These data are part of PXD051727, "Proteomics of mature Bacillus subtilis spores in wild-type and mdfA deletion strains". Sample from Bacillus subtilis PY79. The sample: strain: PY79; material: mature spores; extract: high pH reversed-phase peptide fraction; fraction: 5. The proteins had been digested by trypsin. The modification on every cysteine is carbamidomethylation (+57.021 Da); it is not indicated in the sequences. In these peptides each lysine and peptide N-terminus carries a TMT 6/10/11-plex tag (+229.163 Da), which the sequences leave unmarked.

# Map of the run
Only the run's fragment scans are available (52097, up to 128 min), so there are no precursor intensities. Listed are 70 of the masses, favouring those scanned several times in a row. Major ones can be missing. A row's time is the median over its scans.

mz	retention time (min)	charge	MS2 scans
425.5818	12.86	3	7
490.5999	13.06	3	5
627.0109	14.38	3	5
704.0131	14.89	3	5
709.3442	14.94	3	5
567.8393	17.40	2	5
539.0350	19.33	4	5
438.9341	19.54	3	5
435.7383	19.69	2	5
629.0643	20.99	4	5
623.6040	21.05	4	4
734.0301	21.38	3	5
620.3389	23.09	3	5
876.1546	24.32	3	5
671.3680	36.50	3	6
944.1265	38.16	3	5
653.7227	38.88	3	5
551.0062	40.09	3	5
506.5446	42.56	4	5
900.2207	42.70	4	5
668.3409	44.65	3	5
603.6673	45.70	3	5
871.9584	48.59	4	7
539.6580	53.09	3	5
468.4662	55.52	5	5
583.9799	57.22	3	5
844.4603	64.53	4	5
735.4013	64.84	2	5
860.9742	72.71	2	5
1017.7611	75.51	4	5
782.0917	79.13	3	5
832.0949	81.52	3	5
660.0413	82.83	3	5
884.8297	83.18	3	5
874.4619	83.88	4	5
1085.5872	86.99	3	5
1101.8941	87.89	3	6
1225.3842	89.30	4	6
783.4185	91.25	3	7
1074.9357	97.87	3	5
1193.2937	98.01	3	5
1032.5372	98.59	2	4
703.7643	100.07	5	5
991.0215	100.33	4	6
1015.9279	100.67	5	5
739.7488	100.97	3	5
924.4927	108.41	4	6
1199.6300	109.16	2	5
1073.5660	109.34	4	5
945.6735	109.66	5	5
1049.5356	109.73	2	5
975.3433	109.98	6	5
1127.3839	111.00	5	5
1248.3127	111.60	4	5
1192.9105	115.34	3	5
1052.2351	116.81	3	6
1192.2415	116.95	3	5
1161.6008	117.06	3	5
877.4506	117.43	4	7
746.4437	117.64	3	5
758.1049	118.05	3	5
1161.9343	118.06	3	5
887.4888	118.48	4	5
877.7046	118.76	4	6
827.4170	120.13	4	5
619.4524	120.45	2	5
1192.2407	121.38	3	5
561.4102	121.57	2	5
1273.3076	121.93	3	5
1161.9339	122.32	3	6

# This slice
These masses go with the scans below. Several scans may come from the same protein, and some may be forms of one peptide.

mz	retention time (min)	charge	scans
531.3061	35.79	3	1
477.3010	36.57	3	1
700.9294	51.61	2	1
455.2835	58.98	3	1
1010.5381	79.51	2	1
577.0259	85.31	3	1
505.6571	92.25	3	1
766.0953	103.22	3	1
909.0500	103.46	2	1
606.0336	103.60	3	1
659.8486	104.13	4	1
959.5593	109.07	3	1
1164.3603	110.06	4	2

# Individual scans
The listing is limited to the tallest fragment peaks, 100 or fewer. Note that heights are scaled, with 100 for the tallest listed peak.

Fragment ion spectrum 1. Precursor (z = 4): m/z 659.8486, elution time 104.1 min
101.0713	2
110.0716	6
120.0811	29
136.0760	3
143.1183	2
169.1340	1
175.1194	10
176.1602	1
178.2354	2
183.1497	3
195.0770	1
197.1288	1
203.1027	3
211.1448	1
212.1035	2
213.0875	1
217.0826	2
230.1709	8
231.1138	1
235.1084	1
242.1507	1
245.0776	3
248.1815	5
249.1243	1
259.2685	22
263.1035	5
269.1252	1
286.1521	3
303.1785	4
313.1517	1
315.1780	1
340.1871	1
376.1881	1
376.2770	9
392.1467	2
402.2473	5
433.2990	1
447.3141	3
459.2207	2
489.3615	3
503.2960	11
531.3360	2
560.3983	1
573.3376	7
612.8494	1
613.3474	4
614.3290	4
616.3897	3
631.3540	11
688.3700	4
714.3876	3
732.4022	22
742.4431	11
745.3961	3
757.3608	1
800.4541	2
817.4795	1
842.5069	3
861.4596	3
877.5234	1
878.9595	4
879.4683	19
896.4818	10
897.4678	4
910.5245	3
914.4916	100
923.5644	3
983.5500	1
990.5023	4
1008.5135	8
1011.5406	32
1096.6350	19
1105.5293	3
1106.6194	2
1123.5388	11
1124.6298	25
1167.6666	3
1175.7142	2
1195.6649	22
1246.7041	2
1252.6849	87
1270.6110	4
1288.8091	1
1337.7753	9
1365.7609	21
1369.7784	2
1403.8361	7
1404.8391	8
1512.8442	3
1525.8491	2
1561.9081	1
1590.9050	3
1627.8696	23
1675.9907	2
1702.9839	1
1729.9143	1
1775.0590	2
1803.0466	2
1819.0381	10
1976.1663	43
Match: unassigned

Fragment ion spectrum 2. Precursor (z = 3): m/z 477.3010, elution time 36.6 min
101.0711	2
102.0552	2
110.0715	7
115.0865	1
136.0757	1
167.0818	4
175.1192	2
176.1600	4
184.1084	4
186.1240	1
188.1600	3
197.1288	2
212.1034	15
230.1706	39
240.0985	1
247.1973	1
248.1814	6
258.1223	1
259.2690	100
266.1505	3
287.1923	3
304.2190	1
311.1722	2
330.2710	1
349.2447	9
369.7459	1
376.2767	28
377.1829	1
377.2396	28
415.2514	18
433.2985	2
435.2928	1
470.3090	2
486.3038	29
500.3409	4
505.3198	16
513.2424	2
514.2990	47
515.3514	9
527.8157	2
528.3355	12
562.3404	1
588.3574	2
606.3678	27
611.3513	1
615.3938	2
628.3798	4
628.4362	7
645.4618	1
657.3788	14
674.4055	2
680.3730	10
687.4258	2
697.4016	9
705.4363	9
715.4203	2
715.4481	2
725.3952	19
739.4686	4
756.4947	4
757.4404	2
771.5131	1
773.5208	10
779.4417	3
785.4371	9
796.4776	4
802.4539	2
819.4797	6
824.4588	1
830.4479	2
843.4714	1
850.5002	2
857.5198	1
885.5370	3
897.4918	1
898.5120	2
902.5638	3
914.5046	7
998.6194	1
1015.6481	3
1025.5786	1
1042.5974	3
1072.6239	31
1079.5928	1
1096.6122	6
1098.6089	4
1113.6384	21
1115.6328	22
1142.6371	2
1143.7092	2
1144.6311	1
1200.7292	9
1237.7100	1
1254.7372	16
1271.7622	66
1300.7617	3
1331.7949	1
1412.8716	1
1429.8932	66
Match: GQLEQLRK (0.99)
Protein: Probable NADH-dependent butanol dehydrogenase 2 (yugK, O05240)
Ion assignments: 1429.8932: p | 230.1706: tag ion | 376.2767: y1 | 415.2514: b2 | 657.3788: b4 | 528.3355: b3 | 773.5208: y4 | 785.4371: b5 | 515.3514: y2-NH3 | 628.4362: y3-NH3 | 500.3409: a3 | 756.4947: y4-NH3 | 1015.6481: y6 | 885.5370: y5-NH3 | 902.5638: y5 | 287.1923: b1 | 102.0552: E immonium | 101.0711: Q immonium | 757.4404: a5 | 1143.7092: y7 | 527.8157: b7++ | 715.4481: p++ | 645.4618: y3 | 998.6194: y6-NH3
Probable second peptide in the scan: FHPNVTEK (3+, m/z 477.28): 505.3198: y2 | 514.2990: b2 | 606.3678: y3 | 611.3513: b3 | 705.4363: y4 | 725.3952: b4 | 819.4797: y5 | 824.4588: b5

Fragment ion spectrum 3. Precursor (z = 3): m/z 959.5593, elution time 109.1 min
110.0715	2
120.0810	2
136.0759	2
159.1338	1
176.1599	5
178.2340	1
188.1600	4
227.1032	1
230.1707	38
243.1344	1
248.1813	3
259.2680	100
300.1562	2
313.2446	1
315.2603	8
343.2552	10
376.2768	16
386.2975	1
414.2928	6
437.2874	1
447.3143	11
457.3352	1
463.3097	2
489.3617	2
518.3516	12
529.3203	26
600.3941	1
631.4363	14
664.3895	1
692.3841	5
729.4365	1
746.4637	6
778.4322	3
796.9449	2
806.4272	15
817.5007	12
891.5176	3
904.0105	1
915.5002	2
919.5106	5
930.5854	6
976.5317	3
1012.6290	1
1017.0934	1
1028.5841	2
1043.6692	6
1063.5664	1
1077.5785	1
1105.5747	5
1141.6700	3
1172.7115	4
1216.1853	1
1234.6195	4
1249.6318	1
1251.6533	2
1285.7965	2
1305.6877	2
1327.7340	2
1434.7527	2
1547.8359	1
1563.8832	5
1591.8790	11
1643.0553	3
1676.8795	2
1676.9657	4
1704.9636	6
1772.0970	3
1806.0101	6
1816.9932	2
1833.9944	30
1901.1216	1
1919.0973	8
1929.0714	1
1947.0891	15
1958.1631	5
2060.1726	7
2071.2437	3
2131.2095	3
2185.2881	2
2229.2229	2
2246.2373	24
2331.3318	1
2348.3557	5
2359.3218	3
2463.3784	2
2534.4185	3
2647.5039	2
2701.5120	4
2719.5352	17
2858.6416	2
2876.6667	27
Match: LADYNIGEEKLELIADIAAK (0.99)
Protein: Probable NADH-dependent butanol dehydrogenase 2 (yugK, O05240)
Ion assignments: 230.1707: tag ion | 1833.9944: b12 | 2876.6667: p | 529.3203: b3 | 2246.2373: b16 | 376.2768: y1 | 1947.0891: b13 | 806.4272: b5 | 631.4363: y4 | 817.5007: y6 | 518.3516: y3 | 1591.8790: b10 | 447.3143: y2 | 343.2552: b1 | 1919.0973: a13 | 315.2603: a1 | 2060.1726: b14 | 1704.9636: b11 | 930.5854: y7 | 414.2928: b2 | 746.4637: y5 | 1043.6692: y8 | 1806.0101: a12 | 1563.8832: a10 | 1958.1631: y14 | 692.3841: b4 | 919.5106: b6 | 2348.3557: y17 | 1105.5747: b8 | 1234.6195: b9 | 1172.7115: y9 | 1676.9657: a11 | 2131.2095: b15 | 1643.0553: y11 | 2359.3218: b17 | 2534.4185: y19 | 976.5317: b7 | 1772.0970: y12 | 778.4322: a5 | 2071.2437: y15 | 891.5176: a6 | 2229.2229: b16-NH3 | 1285.7965: y10 | 2185.2881: y16 | 136.0759: Y immonium | 2463.3784: y18 | 1816.9932: b12-NH3 | 300.1562: int. IGE | 1929.0714: b13-H2O | 664.3895: a4 | 386.2975: a2 | 1077.5785: a8 | 600.3941: int. EKL | 2331.3318: y17-NH3 | 243.1344: int. LE | 729.4365: y5-NH3

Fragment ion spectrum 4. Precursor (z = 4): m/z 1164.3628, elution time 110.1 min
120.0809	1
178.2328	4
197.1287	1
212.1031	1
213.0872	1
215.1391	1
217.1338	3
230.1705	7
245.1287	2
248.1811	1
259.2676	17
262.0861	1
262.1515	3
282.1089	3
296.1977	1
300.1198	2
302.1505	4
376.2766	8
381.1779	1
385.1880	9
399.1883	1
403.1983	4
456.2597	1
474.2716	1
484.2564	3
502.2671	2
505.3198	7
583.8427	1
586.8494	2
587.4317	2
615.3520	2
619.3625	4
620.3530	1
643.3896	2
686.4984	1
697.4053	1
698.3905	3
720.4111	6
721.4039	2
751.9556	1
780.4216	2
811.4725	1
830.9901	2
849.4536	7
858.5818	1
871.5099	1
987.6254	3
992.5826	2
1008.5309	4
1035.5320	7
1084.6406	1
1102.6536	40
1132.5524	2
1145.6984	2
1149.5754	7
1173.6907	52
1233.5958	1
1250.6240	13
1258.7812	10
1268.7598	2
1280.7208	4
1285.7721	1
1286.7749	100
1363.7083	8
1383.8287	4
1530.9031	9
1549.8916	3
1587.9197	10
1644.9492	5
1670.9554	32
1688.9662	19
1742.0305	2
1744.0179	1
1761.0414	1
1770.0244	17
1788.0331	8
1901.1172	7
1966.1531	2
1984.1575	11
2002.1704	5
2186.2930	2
Match: KVTAEDALPFGTVLTLAATGSEM[+15.9949]NPDSVITNWETNEK picked at isotope +1 (0.90); or KVTAEDALPFGTVLTLAATGSEM[+15.9949]N[+0.9840]PDSVITNWETNEK (0.05)
The extra dalton could be deamidation or an isotope peak.
Protein: Probable NADH-dependent butanol dehydrogenase 2 (yugK, O05240)
Ion assignments, taking the likeliest candidate: 1286.7749: b8 | 1173.6907: b7 | 1102.6536: b6 | 1670.9554: b12-H2O | 1688.9662: b12 | 1770.0244: b13-H2O | 1250.6240: y8 | 1984.1575: b15-H2O | 1258.7812: a8 | 1587.9197: b11 | 1530.9031: b10 | 1788.0331: b13 | 1363.7083: y9 | 376.2766: y1 | 1149.5754: y7 | 1035.5320: y6 | 505.3198: y2 | 1901.1172: b14 | 849.4536: y5 | 230.1705: tag ion | 720.4111: y4 | 2002.1704: b15 | 1383.8287: b9 | 403.1983: int. PFGT | 619.3625: y3 | 302.1505: int. PFG | 987.6254: b5 | 282.1089: int. PDS-H2O | 217.1338: int. PF-CO | 245.1287: int. PF | 1145.6984: a7 | 615.3520: int. PFGTVL | 1268.7598: b8-H2O | 300.1198: int. PDS | 587.4317: b1 | 1132.5524: y7-NH3 | 502.2671: int. PFGTV | 992.5826: b15-H2O++ | 2186.2930: b17 | 858.5818: b4 | 399.1883: int. PDSV | 213.0872: int. PD | 215.1391: int. LT | 197.1287: int. LT-H2O | 262.0861: int. M[+15.9949]N | 1233.5958: y8-NH3 | 212.1031: int. NP | 120.0809: F immonium | 686.4984: b2 | 1084.6406: b6-H2O

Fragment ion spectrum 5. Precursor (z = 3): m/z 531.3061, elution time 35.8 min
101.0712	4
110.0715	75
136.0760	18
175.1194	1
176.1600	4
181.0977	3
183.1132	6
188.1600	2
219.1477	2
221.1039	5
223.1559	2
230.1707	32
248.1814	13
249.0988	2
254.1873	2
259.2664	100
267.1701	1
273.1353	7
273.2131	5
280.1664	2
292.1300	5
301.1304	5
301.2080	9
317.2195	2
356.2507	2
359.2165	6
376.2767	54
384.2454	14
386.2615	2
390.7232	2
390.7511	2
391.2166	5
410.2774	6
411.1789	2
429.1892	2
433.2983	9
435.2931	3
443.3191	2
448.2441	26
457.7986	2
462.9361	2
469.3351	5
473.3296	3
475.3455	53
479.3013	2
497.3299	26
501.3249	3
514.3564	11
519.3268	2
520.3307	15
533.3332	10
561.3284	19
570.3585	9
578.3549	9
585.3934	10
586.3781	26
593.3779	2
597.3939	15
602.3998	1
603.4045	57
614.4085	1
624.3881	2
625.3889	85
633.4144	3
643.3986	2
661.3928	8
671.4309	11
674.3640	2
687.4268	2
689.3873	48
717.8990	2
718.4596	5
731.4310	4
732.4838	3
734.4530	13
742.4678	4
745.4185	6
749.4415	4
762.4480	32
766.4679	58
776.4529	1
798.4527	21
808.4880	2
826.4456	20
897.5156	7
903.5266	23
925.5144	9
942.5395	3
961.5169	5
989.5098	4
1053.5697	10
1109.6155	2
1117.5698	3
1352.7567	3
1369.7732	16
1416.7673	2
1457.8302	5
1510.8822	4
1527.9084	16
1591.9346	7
Match: AM[+15.9949]LQHYQVK (0.99)
Protein: Putative potassium channel protein YugO (yugO, Q795M8)
Ion assignments: 625.3889: b4-CH4SO | 110.0715: H immonium | 766.4679: y4 | 603.4045: y3 | 376.2767: y1 | 475.3455: y2 | 689.3873: b4 | 762.4480: b5-CH4SO | 230.1707: tag ion | 586.3781: y3-NH3 | 448.2441: b2 | 497.3299: b3-CH4SO | 903.5266: y5 | 798.4527: a5 | 826.4456: b5 | 561.3284: b3 | 136.0760: Y immonium | 384.2454: b2-CH4SO | 1053.5697: b7-CH4SO | 585.3934: y3-H2O | 533.3332: a3 | 925.5144: b6-CH4SO | 301.2080: b1 | 661.3928: a4 | 273.1353: int. HY-CO | 301.1304: int. HY | 961.5169: a6 | 292.1300: int. YQ | 273.2131: a1 | 749.4415: y4-NH3 | 101.0712: Q immonium | 989.5098: b6 | 1117.5698: b7 | 429.1892: int. QHY

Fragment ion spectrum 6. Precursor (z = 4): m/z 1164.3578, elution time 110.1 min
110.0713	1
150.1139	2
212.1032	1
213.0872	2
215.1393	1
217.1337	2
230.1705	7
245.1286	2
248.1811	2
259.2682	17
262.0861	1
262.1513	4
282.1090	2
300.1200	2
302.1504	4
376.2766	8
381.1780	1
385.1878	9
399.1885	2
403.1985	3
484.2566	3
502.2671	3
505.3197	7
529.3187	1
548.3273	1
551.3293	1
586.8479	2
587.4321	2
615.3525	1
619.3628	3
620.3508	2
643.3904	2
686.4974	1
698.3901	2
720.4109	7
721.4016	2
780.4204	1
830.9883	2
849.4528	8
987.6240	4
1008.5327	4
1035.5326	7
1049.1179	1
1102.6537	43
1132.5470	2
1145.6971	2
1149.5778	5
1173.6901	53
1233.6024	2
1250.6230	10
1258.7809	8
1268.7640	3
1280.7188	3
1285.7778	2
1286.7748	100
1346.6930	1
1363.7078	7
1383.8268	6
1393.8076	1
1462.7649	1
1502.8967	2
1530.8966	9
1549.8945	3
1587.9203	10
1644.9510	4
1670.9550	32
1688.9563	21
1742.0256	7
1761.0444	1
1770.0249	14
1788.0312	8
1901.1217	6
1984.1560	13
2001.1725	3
Match: KVTAEDALPFGTVLTLAATGSEM[+15.9949]N[+0.9840]PDSVITNWETNEK (0.45); or KVTAEDALPFGTVLTLAATGSEM[+15.9949]NPDSVITNWETNEK picked at isotope +1 (0.45)
The extra dalton could be deamidation or an isotope peak.
Protein: Probable NADH-dependent butanol dehydrogenase 2 (yugK, O05240)
Ion assignments, taking the likeliest candidate: 1286.7748: b8 | 1173.6901: b7 | 1102.6537: b6 | 1670.9550: b12-H2O | 1688.9563: b12 | 1770.0249: b13-H2O | 1984.1560: b15-H2O | 1250.6230: y8 | 1587.9203: b11 | 1530.8966: b10 | 1258.7809: a8 | 376.2766: y1 | 1788.0312: b13 | 849.4528: y5 | 720.4109: y4 | 1035.5326: y6 | 1363.7078: y9 | 505.3197: y2 | 230.1705: tag ion | 1383.8268: b9 | 1901.1217: b14 | 1149.5778: y7 | 302.1504: int. PFG | 987.6240: b5 | 619.3628: y3 | 403.1985: int. PFGT | 1268.7640: b8-H2O | 502.2671: int. PFGTV | 587.4321: b1 | 217.1337: int. PF-CO | 1145.6971: a7 | 245.1286: int. PF | 300.1200: int. PDS | 1233.6024: y8-NH3 | 282.1090: int. PDS-H2O | 213.0872: int. N[+0.9840]P | 1132.5470: y7-NH3 | 1502.8967: a10 | 399.1885: int. PDSV | 615.3525: int. PFGTVL | 215.1393: int. LT | 686.4974: b2 | 1049.1179: b16-H2O++ | 1346.6930: y9-NH3 | 1462.7649: y10

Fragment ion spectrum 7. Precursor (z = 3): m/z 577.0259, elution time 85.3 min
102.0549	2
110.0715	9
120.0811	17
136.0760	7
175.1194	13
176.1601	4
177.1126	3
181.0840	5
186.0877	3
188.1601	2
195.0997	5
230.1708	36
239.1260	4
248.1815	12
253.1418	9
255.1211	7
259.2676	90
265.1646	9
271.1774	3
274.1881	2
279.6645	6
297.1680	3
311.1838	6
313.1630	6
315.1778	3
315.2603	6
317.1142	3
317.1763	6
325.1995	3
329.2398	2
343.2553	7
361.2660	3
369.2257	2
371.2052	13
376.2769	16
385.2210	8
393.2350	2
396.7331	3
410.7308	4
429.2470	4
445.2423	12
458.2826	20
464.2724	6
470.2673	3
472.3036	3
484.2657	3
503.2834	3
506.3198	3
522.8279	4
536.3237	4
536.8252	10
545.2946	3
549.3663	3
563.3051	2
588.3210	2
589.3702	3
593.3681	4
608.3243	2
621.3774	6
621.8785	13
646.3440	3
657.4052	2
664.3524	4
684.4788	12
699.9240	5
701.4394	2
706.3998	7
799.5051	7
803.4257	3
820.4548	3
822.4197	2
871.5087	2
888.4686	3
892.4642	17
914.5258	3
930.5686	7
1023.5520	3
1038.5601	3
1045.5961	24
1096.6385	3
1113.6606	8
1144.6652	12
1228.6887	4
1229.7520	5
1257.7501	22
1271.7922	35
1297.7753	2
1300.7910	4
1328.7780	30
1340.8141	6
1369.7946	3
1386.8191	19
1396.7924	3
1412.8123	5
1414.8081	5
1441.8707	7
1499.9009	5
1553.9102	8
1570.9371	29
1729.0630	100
Match: LN[+0.9840]KDDVLAILR (0.99)
Protein: Probable NADH-dependent butanol dehydrogenase 2 (yugK, O05240)
Ion assignments: 1729.0630: p | 230.1708: tag ion | 1271.7922: y9 | 1328.7780: b8 | 1045.5961: b5 | 1257.7501: b7 | 458.2826: b2 | 1386.8191: y10 | 175.1194: y1 | 684.4788: y6 | 1144.6652: b6 | 1441.8707: b9 | 799.5051: y7 | 343.2553: b1 | 930.5686: b4 | 315.2603: a1 | 1229.7520: a7 | 1300.7910: a8 | 271.1774: y2-NH3 | 1369.7946: y10-NH3 | 914.5258: y8 | 588.3210: int. N[+0.9840]KD

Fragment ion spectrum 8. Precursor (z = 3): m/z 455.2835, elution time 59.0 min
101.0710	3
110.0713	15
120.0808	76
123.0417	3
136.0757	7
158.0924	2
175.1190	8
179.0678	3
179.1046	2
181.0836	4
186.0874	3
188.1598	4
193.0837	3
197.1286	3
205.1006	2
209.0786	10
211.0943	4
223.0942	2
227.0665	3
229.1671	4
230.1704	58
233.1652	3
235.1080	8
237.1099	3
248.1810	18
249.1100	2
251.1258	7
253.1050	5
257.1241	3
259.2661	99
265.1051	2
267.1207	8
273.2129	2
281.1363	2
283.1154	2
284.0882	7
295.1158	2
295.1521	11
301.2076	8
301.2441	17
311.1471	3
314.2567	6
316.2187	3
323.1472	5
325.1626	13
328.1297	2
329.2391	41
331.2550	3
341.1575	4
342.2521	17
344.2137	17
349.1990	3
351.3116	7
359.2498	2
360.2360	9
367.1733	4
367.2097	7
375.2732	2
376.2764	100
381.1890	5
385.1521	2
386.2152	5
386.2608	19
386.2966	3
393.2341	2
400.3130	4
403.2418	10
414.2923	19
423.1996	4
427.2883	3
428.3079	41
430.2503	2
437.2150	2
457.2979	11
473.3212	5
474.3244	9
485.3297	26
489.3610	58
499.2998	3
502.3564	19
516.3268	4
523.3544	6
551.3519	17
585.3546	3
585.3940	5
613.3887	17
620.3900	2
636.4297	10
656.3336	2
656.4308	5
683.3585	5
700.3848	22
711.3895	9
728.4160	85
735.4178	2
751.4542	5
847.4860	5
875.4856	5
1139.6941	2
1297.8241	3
Match: VVGQDFIK (0.99)
Protein: Uracil permease (pyrP, P39766)
Ion assignments: 376.2764: y1 | 728.4160: b5 | 120.0808: F immonium | 230.1704: tag ion | 489.3610: y2 | 428.3079: b2 | 329.2391: b1 | 485.3297: b3 | 613.3887: b4 | 301.2441: a1 | 636.4297: y3 | 711.3895: b5-NH3 | 875.4856: b6 | 585.3940: a4 | 751.4542: y4 | 847.4860: a6 | 400.3130: a2 | 101.0710: Q immonium | 186.0874: int. GQ | 359.2498: y1-NH3 | 158.0924: int. GQ-CO

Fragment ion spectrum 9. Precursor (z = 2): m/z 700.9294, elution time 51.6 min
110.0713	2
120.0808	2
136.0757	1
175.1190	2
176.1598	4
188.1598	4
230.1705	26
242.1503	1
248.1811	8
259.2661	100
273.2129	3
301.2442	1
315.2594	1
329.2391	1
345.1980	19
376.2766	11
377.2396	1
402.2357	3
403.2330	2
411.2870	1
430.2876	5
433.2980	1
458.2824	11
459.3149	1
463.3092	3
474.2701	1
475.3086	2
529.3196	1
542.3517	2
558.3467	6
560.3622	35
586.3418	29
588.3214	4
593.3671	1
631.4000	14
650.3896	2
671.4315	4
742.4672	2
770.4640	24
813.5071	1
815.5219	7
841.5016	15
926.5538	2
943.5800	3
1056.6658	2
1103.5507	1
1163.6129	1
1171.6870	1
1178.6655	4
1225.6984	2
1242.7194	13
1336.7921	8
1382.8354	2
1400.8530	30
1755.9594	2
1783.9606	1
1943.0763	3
Match: DLQLAAPSK (0.99)
Protein: Putative potassium channel protein YugO (yugO, Q795M8)
Ion assignments: 560.3622: y3 | 1400.8530: p | 586.3418: b3 | 230.1705: tag ion | 770.4640: b5 | 345.1980: b1 | 841.5016: b6 | 631.4000: y4 | 376.2766: y1 | 458.2824: b2 | 815.5219: y6 | 558.3467: a3 | 430.2876: a2 | 943.5800: y7 | 463.3092: y2 | 1056.6658: y8 | 742.4672: a5 | 926.5538: y7-NH3 | 542.3517: y3-H2O | 242.1503: int. LQ | 813.5071: a6

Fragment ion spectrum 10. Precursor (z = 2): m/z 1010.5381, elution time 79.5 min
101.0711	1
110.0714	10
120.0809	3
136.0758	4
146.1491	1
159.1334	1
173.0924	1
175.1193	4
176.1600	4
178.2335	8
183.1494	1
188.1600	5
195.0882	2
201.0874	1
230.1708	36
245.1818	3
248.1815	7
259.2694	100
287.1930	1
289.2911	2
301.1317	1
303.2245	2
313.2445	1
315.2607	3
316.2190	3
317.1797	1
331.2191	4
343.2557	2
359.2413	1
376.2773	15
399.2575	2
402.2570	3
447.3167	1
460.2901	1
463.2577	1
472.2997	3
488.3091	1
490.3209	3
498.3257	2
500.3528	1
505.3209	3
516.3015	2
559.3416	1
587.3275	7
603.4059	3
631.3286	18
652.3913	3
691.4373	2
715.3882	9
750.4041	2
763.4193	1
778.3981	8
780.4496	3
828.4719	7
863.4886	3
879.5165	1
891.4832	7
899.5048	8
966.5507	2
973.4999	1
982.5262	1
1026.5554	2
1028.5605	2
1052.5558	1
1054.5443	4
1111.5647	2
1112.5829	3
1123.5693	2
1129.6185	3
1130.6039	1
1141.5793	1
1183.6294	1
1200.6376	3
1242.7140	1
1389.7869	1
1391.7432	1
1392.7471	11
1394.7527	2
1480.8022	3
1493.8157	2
Match: TANDFLYSVQFEK (0.90)
Protein: Uncharacterized protein YlyA (ylyA, Q45478)
Ion assignments: 230.1708: tag ion | 631.3286: b4 | 376.2773: y1 | 778.3981: b5 | 891.4832: b6 | 136.0758: Y immonium | 331.2191: b1 | 1054.5443: b7 | 652.3913: y3 | 505.3209: y2 | 402.2570: b2 | 1129.6185: y7 | 780.4496: y4 | 863.4886: a6 | 120.0809: F immonium | 1112.5829: y7-NH3 | 516.3015: b3 | 966.5507: y6 | 1026.5554: a7 | 303.2245: a1 | 1123.5693: b8-H2O | 750.4041: a5 | 1141.5793: b8 | 879.5165: y5 | 101.0711: Q immonium | 463.2577: int. LYSV | 488.3091: a3 | 763.4193: y4-NH3

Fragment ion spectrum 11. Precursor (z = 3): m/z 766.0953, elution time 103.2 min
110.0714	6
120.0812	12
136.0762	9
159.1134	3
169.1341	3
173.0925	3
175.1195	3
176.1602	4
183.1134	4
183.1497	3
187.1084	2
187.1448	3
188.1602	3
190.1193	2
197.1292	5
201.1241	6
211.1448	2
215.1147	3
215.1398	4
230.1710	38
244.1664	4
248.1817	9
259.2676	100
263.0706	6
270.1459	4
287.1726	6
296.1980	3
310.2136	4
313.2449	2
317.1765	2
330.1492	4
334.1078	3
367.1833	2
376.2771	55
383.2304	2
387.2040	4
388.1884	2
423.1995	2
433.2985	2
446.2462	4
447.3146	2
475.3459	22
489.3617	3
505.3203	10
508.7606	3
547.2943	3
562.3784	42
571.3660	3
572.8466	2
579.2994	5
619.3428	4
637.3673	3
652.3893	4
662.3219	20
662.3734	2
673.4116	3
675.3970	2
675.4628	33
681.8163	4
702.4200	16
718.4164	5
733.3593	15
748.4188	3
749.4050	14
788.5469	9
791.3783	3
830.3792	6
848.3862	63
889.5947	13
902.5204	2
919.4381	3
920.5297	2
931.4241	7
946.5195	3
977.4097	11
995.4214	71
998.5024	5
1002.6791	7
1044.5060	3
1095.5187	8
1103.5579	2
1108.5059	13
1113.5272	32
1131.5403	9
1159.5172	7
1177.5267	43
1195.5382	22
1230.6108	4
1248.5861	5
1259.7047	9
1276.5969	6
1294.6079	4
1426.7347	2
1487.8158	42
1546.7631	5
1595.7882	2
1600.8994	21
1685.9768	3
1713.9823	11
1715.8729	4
Match: SETDADM[+15.9949]LSVLTLLSVK (0.99)
Protein: Putative potassium channel protein YugO (yugO, Q795M8)
Ion assignments: 995.4214: b7 | 848.3862: b6 | 376.2771: y1 | 1177.5267: b9-H2O | 562.3784: y3 | 230.1710: tag ion | 675.4628: y4 | 475.3459: y2 | 1195.5382: b9 | 662.3219: b4 | 733.3593: b5 | 1108.5059: b8 | 889.5947: y6 | 977.4097: b7-H2O | 788.5469: y5 | 1131.5403: b9-CH4SO | 1002.6791: y7 | 931.4241: b7-CH4SO | 201.1241: int. LS | 830.3792: b6-H2O | 1276.5969: b10-H2O | 263.0706: int. DM[+15.9949] | 197.1292: int. LT-H2O | 215.1398: int. LT | 1294.6079: b10 | 183.1134: int. LS-H2O | 446.2462: b2 | 1230.6108: b10-CH4SO | 547.2943: b3 | 334.1078: int. ADM[+15.9949] | 1044.5060: b8-CH4SO | 159.1134: int. SV-CO | 187.1448: int. LT-CO | 187.1084: int. SV

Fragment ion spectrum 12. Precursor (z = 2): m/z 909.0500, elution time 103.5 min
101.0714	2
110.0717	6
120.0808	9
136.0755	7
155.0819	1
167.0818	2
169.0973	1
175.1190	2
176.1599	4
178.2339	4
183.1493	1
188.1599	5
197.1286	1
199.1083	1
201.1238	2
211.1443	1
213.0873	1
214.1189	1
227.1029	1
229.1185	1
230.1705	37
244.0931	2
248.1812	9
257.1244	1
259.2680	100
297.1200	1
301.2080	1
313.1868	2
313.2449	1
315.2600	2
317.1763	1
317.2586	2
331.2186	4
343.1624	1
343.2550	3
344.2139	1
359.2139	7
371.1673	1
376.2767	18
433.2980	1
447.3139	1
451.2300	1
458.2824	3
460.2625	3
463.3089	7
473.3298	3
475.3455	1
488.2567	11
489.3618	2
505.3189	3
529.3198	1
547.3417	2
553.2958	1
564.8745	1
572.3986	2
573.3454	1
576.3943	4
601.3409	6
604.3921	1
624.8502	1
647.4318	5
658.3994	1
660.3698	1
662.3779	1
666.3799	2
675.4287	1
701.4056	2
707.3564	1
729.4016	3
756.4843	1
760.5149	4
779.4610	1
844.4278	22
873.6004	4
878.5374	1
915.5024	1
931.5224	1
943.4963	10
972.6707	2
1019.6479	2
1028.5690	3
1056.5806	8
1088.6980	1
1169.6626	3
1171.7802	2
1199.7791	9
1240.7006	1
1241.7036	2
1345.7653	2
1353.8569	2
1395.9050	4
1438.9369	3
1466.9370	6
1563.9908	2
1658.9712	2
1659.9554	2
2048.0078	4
Match: EELQDVLLALSK picked at isotope +1 (0.99)
Protein: Uncharacterized protein YlyA (ylyA, Q45478)
Ion assignments: 230.1705: tag ion | 844.4278: b5 | 376.2767: y1 | 488.2567: b2 | 943.4963: b6 | 1056.5806: b7 | 463.3089: y2 | 359.2139: b1 | 601.3409: b3 | 647.4318: y4 | 576.3943: y3 | 331.2186: a1 | 873.6004: y6 | 760.5149: y5 | 460.2625: a2 | 1169.6626: b8 | 729.4016: b4 | 972.6707: y7 | 701.4056: a4 | 101.0714: Q immonium | 1241.7036: b9 isotope | 915.5024: a6 | 573.3454: a3 | 1240.7006: b9 | 343.1624: int. QDV

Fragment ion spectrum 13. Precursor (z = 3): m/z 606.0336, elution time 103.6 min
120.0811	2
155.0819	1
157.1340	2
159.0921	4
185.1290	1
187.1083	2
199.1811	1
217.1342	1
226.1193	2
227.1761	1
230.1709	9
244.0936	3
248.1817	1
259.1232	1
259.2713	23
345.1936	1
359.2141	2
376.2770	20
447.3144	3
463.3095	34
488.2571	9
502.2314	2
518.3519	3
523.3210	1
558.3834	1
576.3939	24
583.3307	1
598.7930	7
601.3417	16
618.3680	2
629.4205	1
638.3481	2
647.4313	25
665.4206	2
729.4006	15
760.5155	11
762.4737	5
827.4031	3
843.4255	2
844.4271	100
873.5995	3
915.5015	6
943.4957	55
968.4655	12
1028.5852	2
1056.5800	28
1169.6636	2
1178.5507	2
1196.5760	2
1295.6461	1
Match: EELQDVLLALSK (0.99)
Protein: Uncharacterized protein YlyA (ylyA, Q45478)
Ion assignments: 844.4271: b5 | 943.4957: b6 | 463.3095: y2 | 1056.5800: b7 | 647.4313: y4 | 576.3939: y3 | 376.2770: y1 | 601.3417: b3 | 729.4006: b4 | 760.5155: y5 | 488.2571: b2 | 230.1709: tag ion | 915.5015: a6 | 873.5995: y6 | 244.0936: int. QD | 827.4031: b5-NH3 | 157.1340: int. LA-CO | 1169.6636: b8 | 359.2141: b1 | 1028.5852: a7 | 199.1811: int. LL-CO | 227.1761: int. LL | 185.1290: int. LA | 558.3834: y3-H2O | 629.4205: y4-H2O | 583.3307: b3-H2O

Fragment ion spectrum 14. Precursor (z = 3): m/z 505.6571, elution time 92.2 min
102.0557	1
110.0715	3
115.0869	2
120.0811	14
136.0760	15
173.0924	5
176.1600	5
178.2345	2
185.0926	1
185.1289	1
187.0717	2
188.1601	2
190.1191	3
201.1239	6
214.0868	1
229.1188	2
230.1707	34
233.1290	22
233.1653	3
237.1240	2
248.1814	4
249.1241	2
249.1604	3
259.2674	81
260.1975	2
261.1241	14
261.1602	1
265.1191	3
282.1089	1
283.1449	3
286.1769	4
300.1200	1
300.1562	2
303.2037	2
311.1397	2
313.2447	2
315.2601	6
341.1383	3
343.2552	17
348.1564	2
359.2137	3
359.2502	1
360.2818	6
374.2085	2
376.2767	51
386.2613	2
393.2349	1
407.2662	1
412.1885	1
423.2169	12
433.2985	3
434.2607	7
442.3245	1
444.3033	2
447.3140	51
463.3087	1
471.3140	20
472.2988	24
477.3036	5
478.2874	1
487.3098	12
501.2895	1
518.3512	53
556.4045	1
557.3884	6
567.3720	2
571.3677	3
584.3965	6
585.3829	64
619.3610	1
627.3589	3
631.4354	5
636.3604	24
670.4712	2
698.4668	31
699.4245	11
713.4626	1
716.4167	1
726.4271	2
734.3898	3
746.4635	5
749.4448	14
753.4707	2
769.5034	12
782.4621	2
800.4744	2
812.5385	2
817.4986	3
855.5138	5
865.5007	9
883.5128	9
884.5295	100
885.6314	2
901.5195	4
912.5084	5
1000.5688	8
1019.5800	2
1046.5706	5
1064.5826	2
Compared with scan 3, the neutral mass is about 1361.71 Da lighter. Recurring here: scan 3's b1, y1, y2, y3, y4, y5 and y6. Shifted by that mass: scan 3's b12 to 472.2988 (b2 here), b13 to 585.3829 (b3 here), b14 to 698.4668 (b4 here), b15 to 769.5034 (b5 here), b16 to 884.5295 (b6 here).
Match: LELIADIAAK (0.99)
Protein: Probable NADH-dependent butanol dehydrogenase 2 (yugK, O05240)
Ion assignments: 884.5295: b6 | 585.3829: b3 | 518.3512: y3 | 447.3140: y2 | 376.2767: y1 | 230.1707: tag ion | 698.4668: b4 | 472.2988: b2 | 343.2552: b1 | 769.5034: b5 | 201.1239: int. DI-CO | 557.3884: a3 | 315.2601: a1 | 746.4635: y5 | 631.4354: y4 | 817.4986: y6 | 300.1562: int. IAD | 670.4712: a4 | 229.1188: int. DI | 187.0717: int. AD | 800.4744: y6-NH3 | 567.3720: b3-H2O | 444.3033: a2 | 185.1289: int. IA | 359.2502: y1-NH3 | 102.0557: E immonium

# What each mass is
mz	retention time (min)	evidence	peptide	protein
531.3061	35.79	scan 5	AM[+15.9949]LQHYQVK	yugO
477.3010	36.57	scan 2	GQLEQLRK	yugK
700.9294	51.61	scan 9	DLQLAAPSK	yugO
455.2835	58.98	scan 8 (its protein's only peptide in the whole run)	VVGQDFIK	pyrP (rests on one peptide)
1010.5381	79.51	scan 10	TANDFLYSVQFEK	ylyA
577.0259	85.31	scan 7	LN[+0.9840]KDDVLAILR	yugK
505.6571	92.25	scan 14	LELIADIAAK	yugK
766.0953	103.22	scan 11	SETDADM[+15.9949]LSVLTLLSVK	yugO
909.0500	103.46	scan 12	EELQDVLLALSK picked at isotope +1	ylyA
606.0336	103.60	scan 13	EELQDVLLALSK	ylyA
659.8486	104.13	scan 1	unknown	-
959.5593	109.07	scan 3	LADYNIGEEKLELIADIAAK	yugK
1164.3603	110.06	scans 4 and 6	KVTAEDALPFGTVLTLAATGSEM[+15.9949]NPDSVITNWETNEK picked at isotope +1	yugK

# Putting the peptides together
- Scans 2, 3, 4, 6, 7 and 14: 5 peptides of Probable NADH-dependent butanol dehydrogenase 2 (yugK, O05240). These scans cover residues 17-24, 124-160, 345-364 and 377-387 of its 390 residues.
- Scans 5, 9 and 11: 3 peptides of Putative potassium channel protein YugO (yugO, Q795M8). These scans cover residues 132-140, 191-207 and 246-254 of its 328 residues.
- Scans 10, 12 and 13: 2 peptides of Uncharacterized protein YlyA (ylyA, Q45478). These scans cover residues 53-64 and 93-105 of its 124 residues.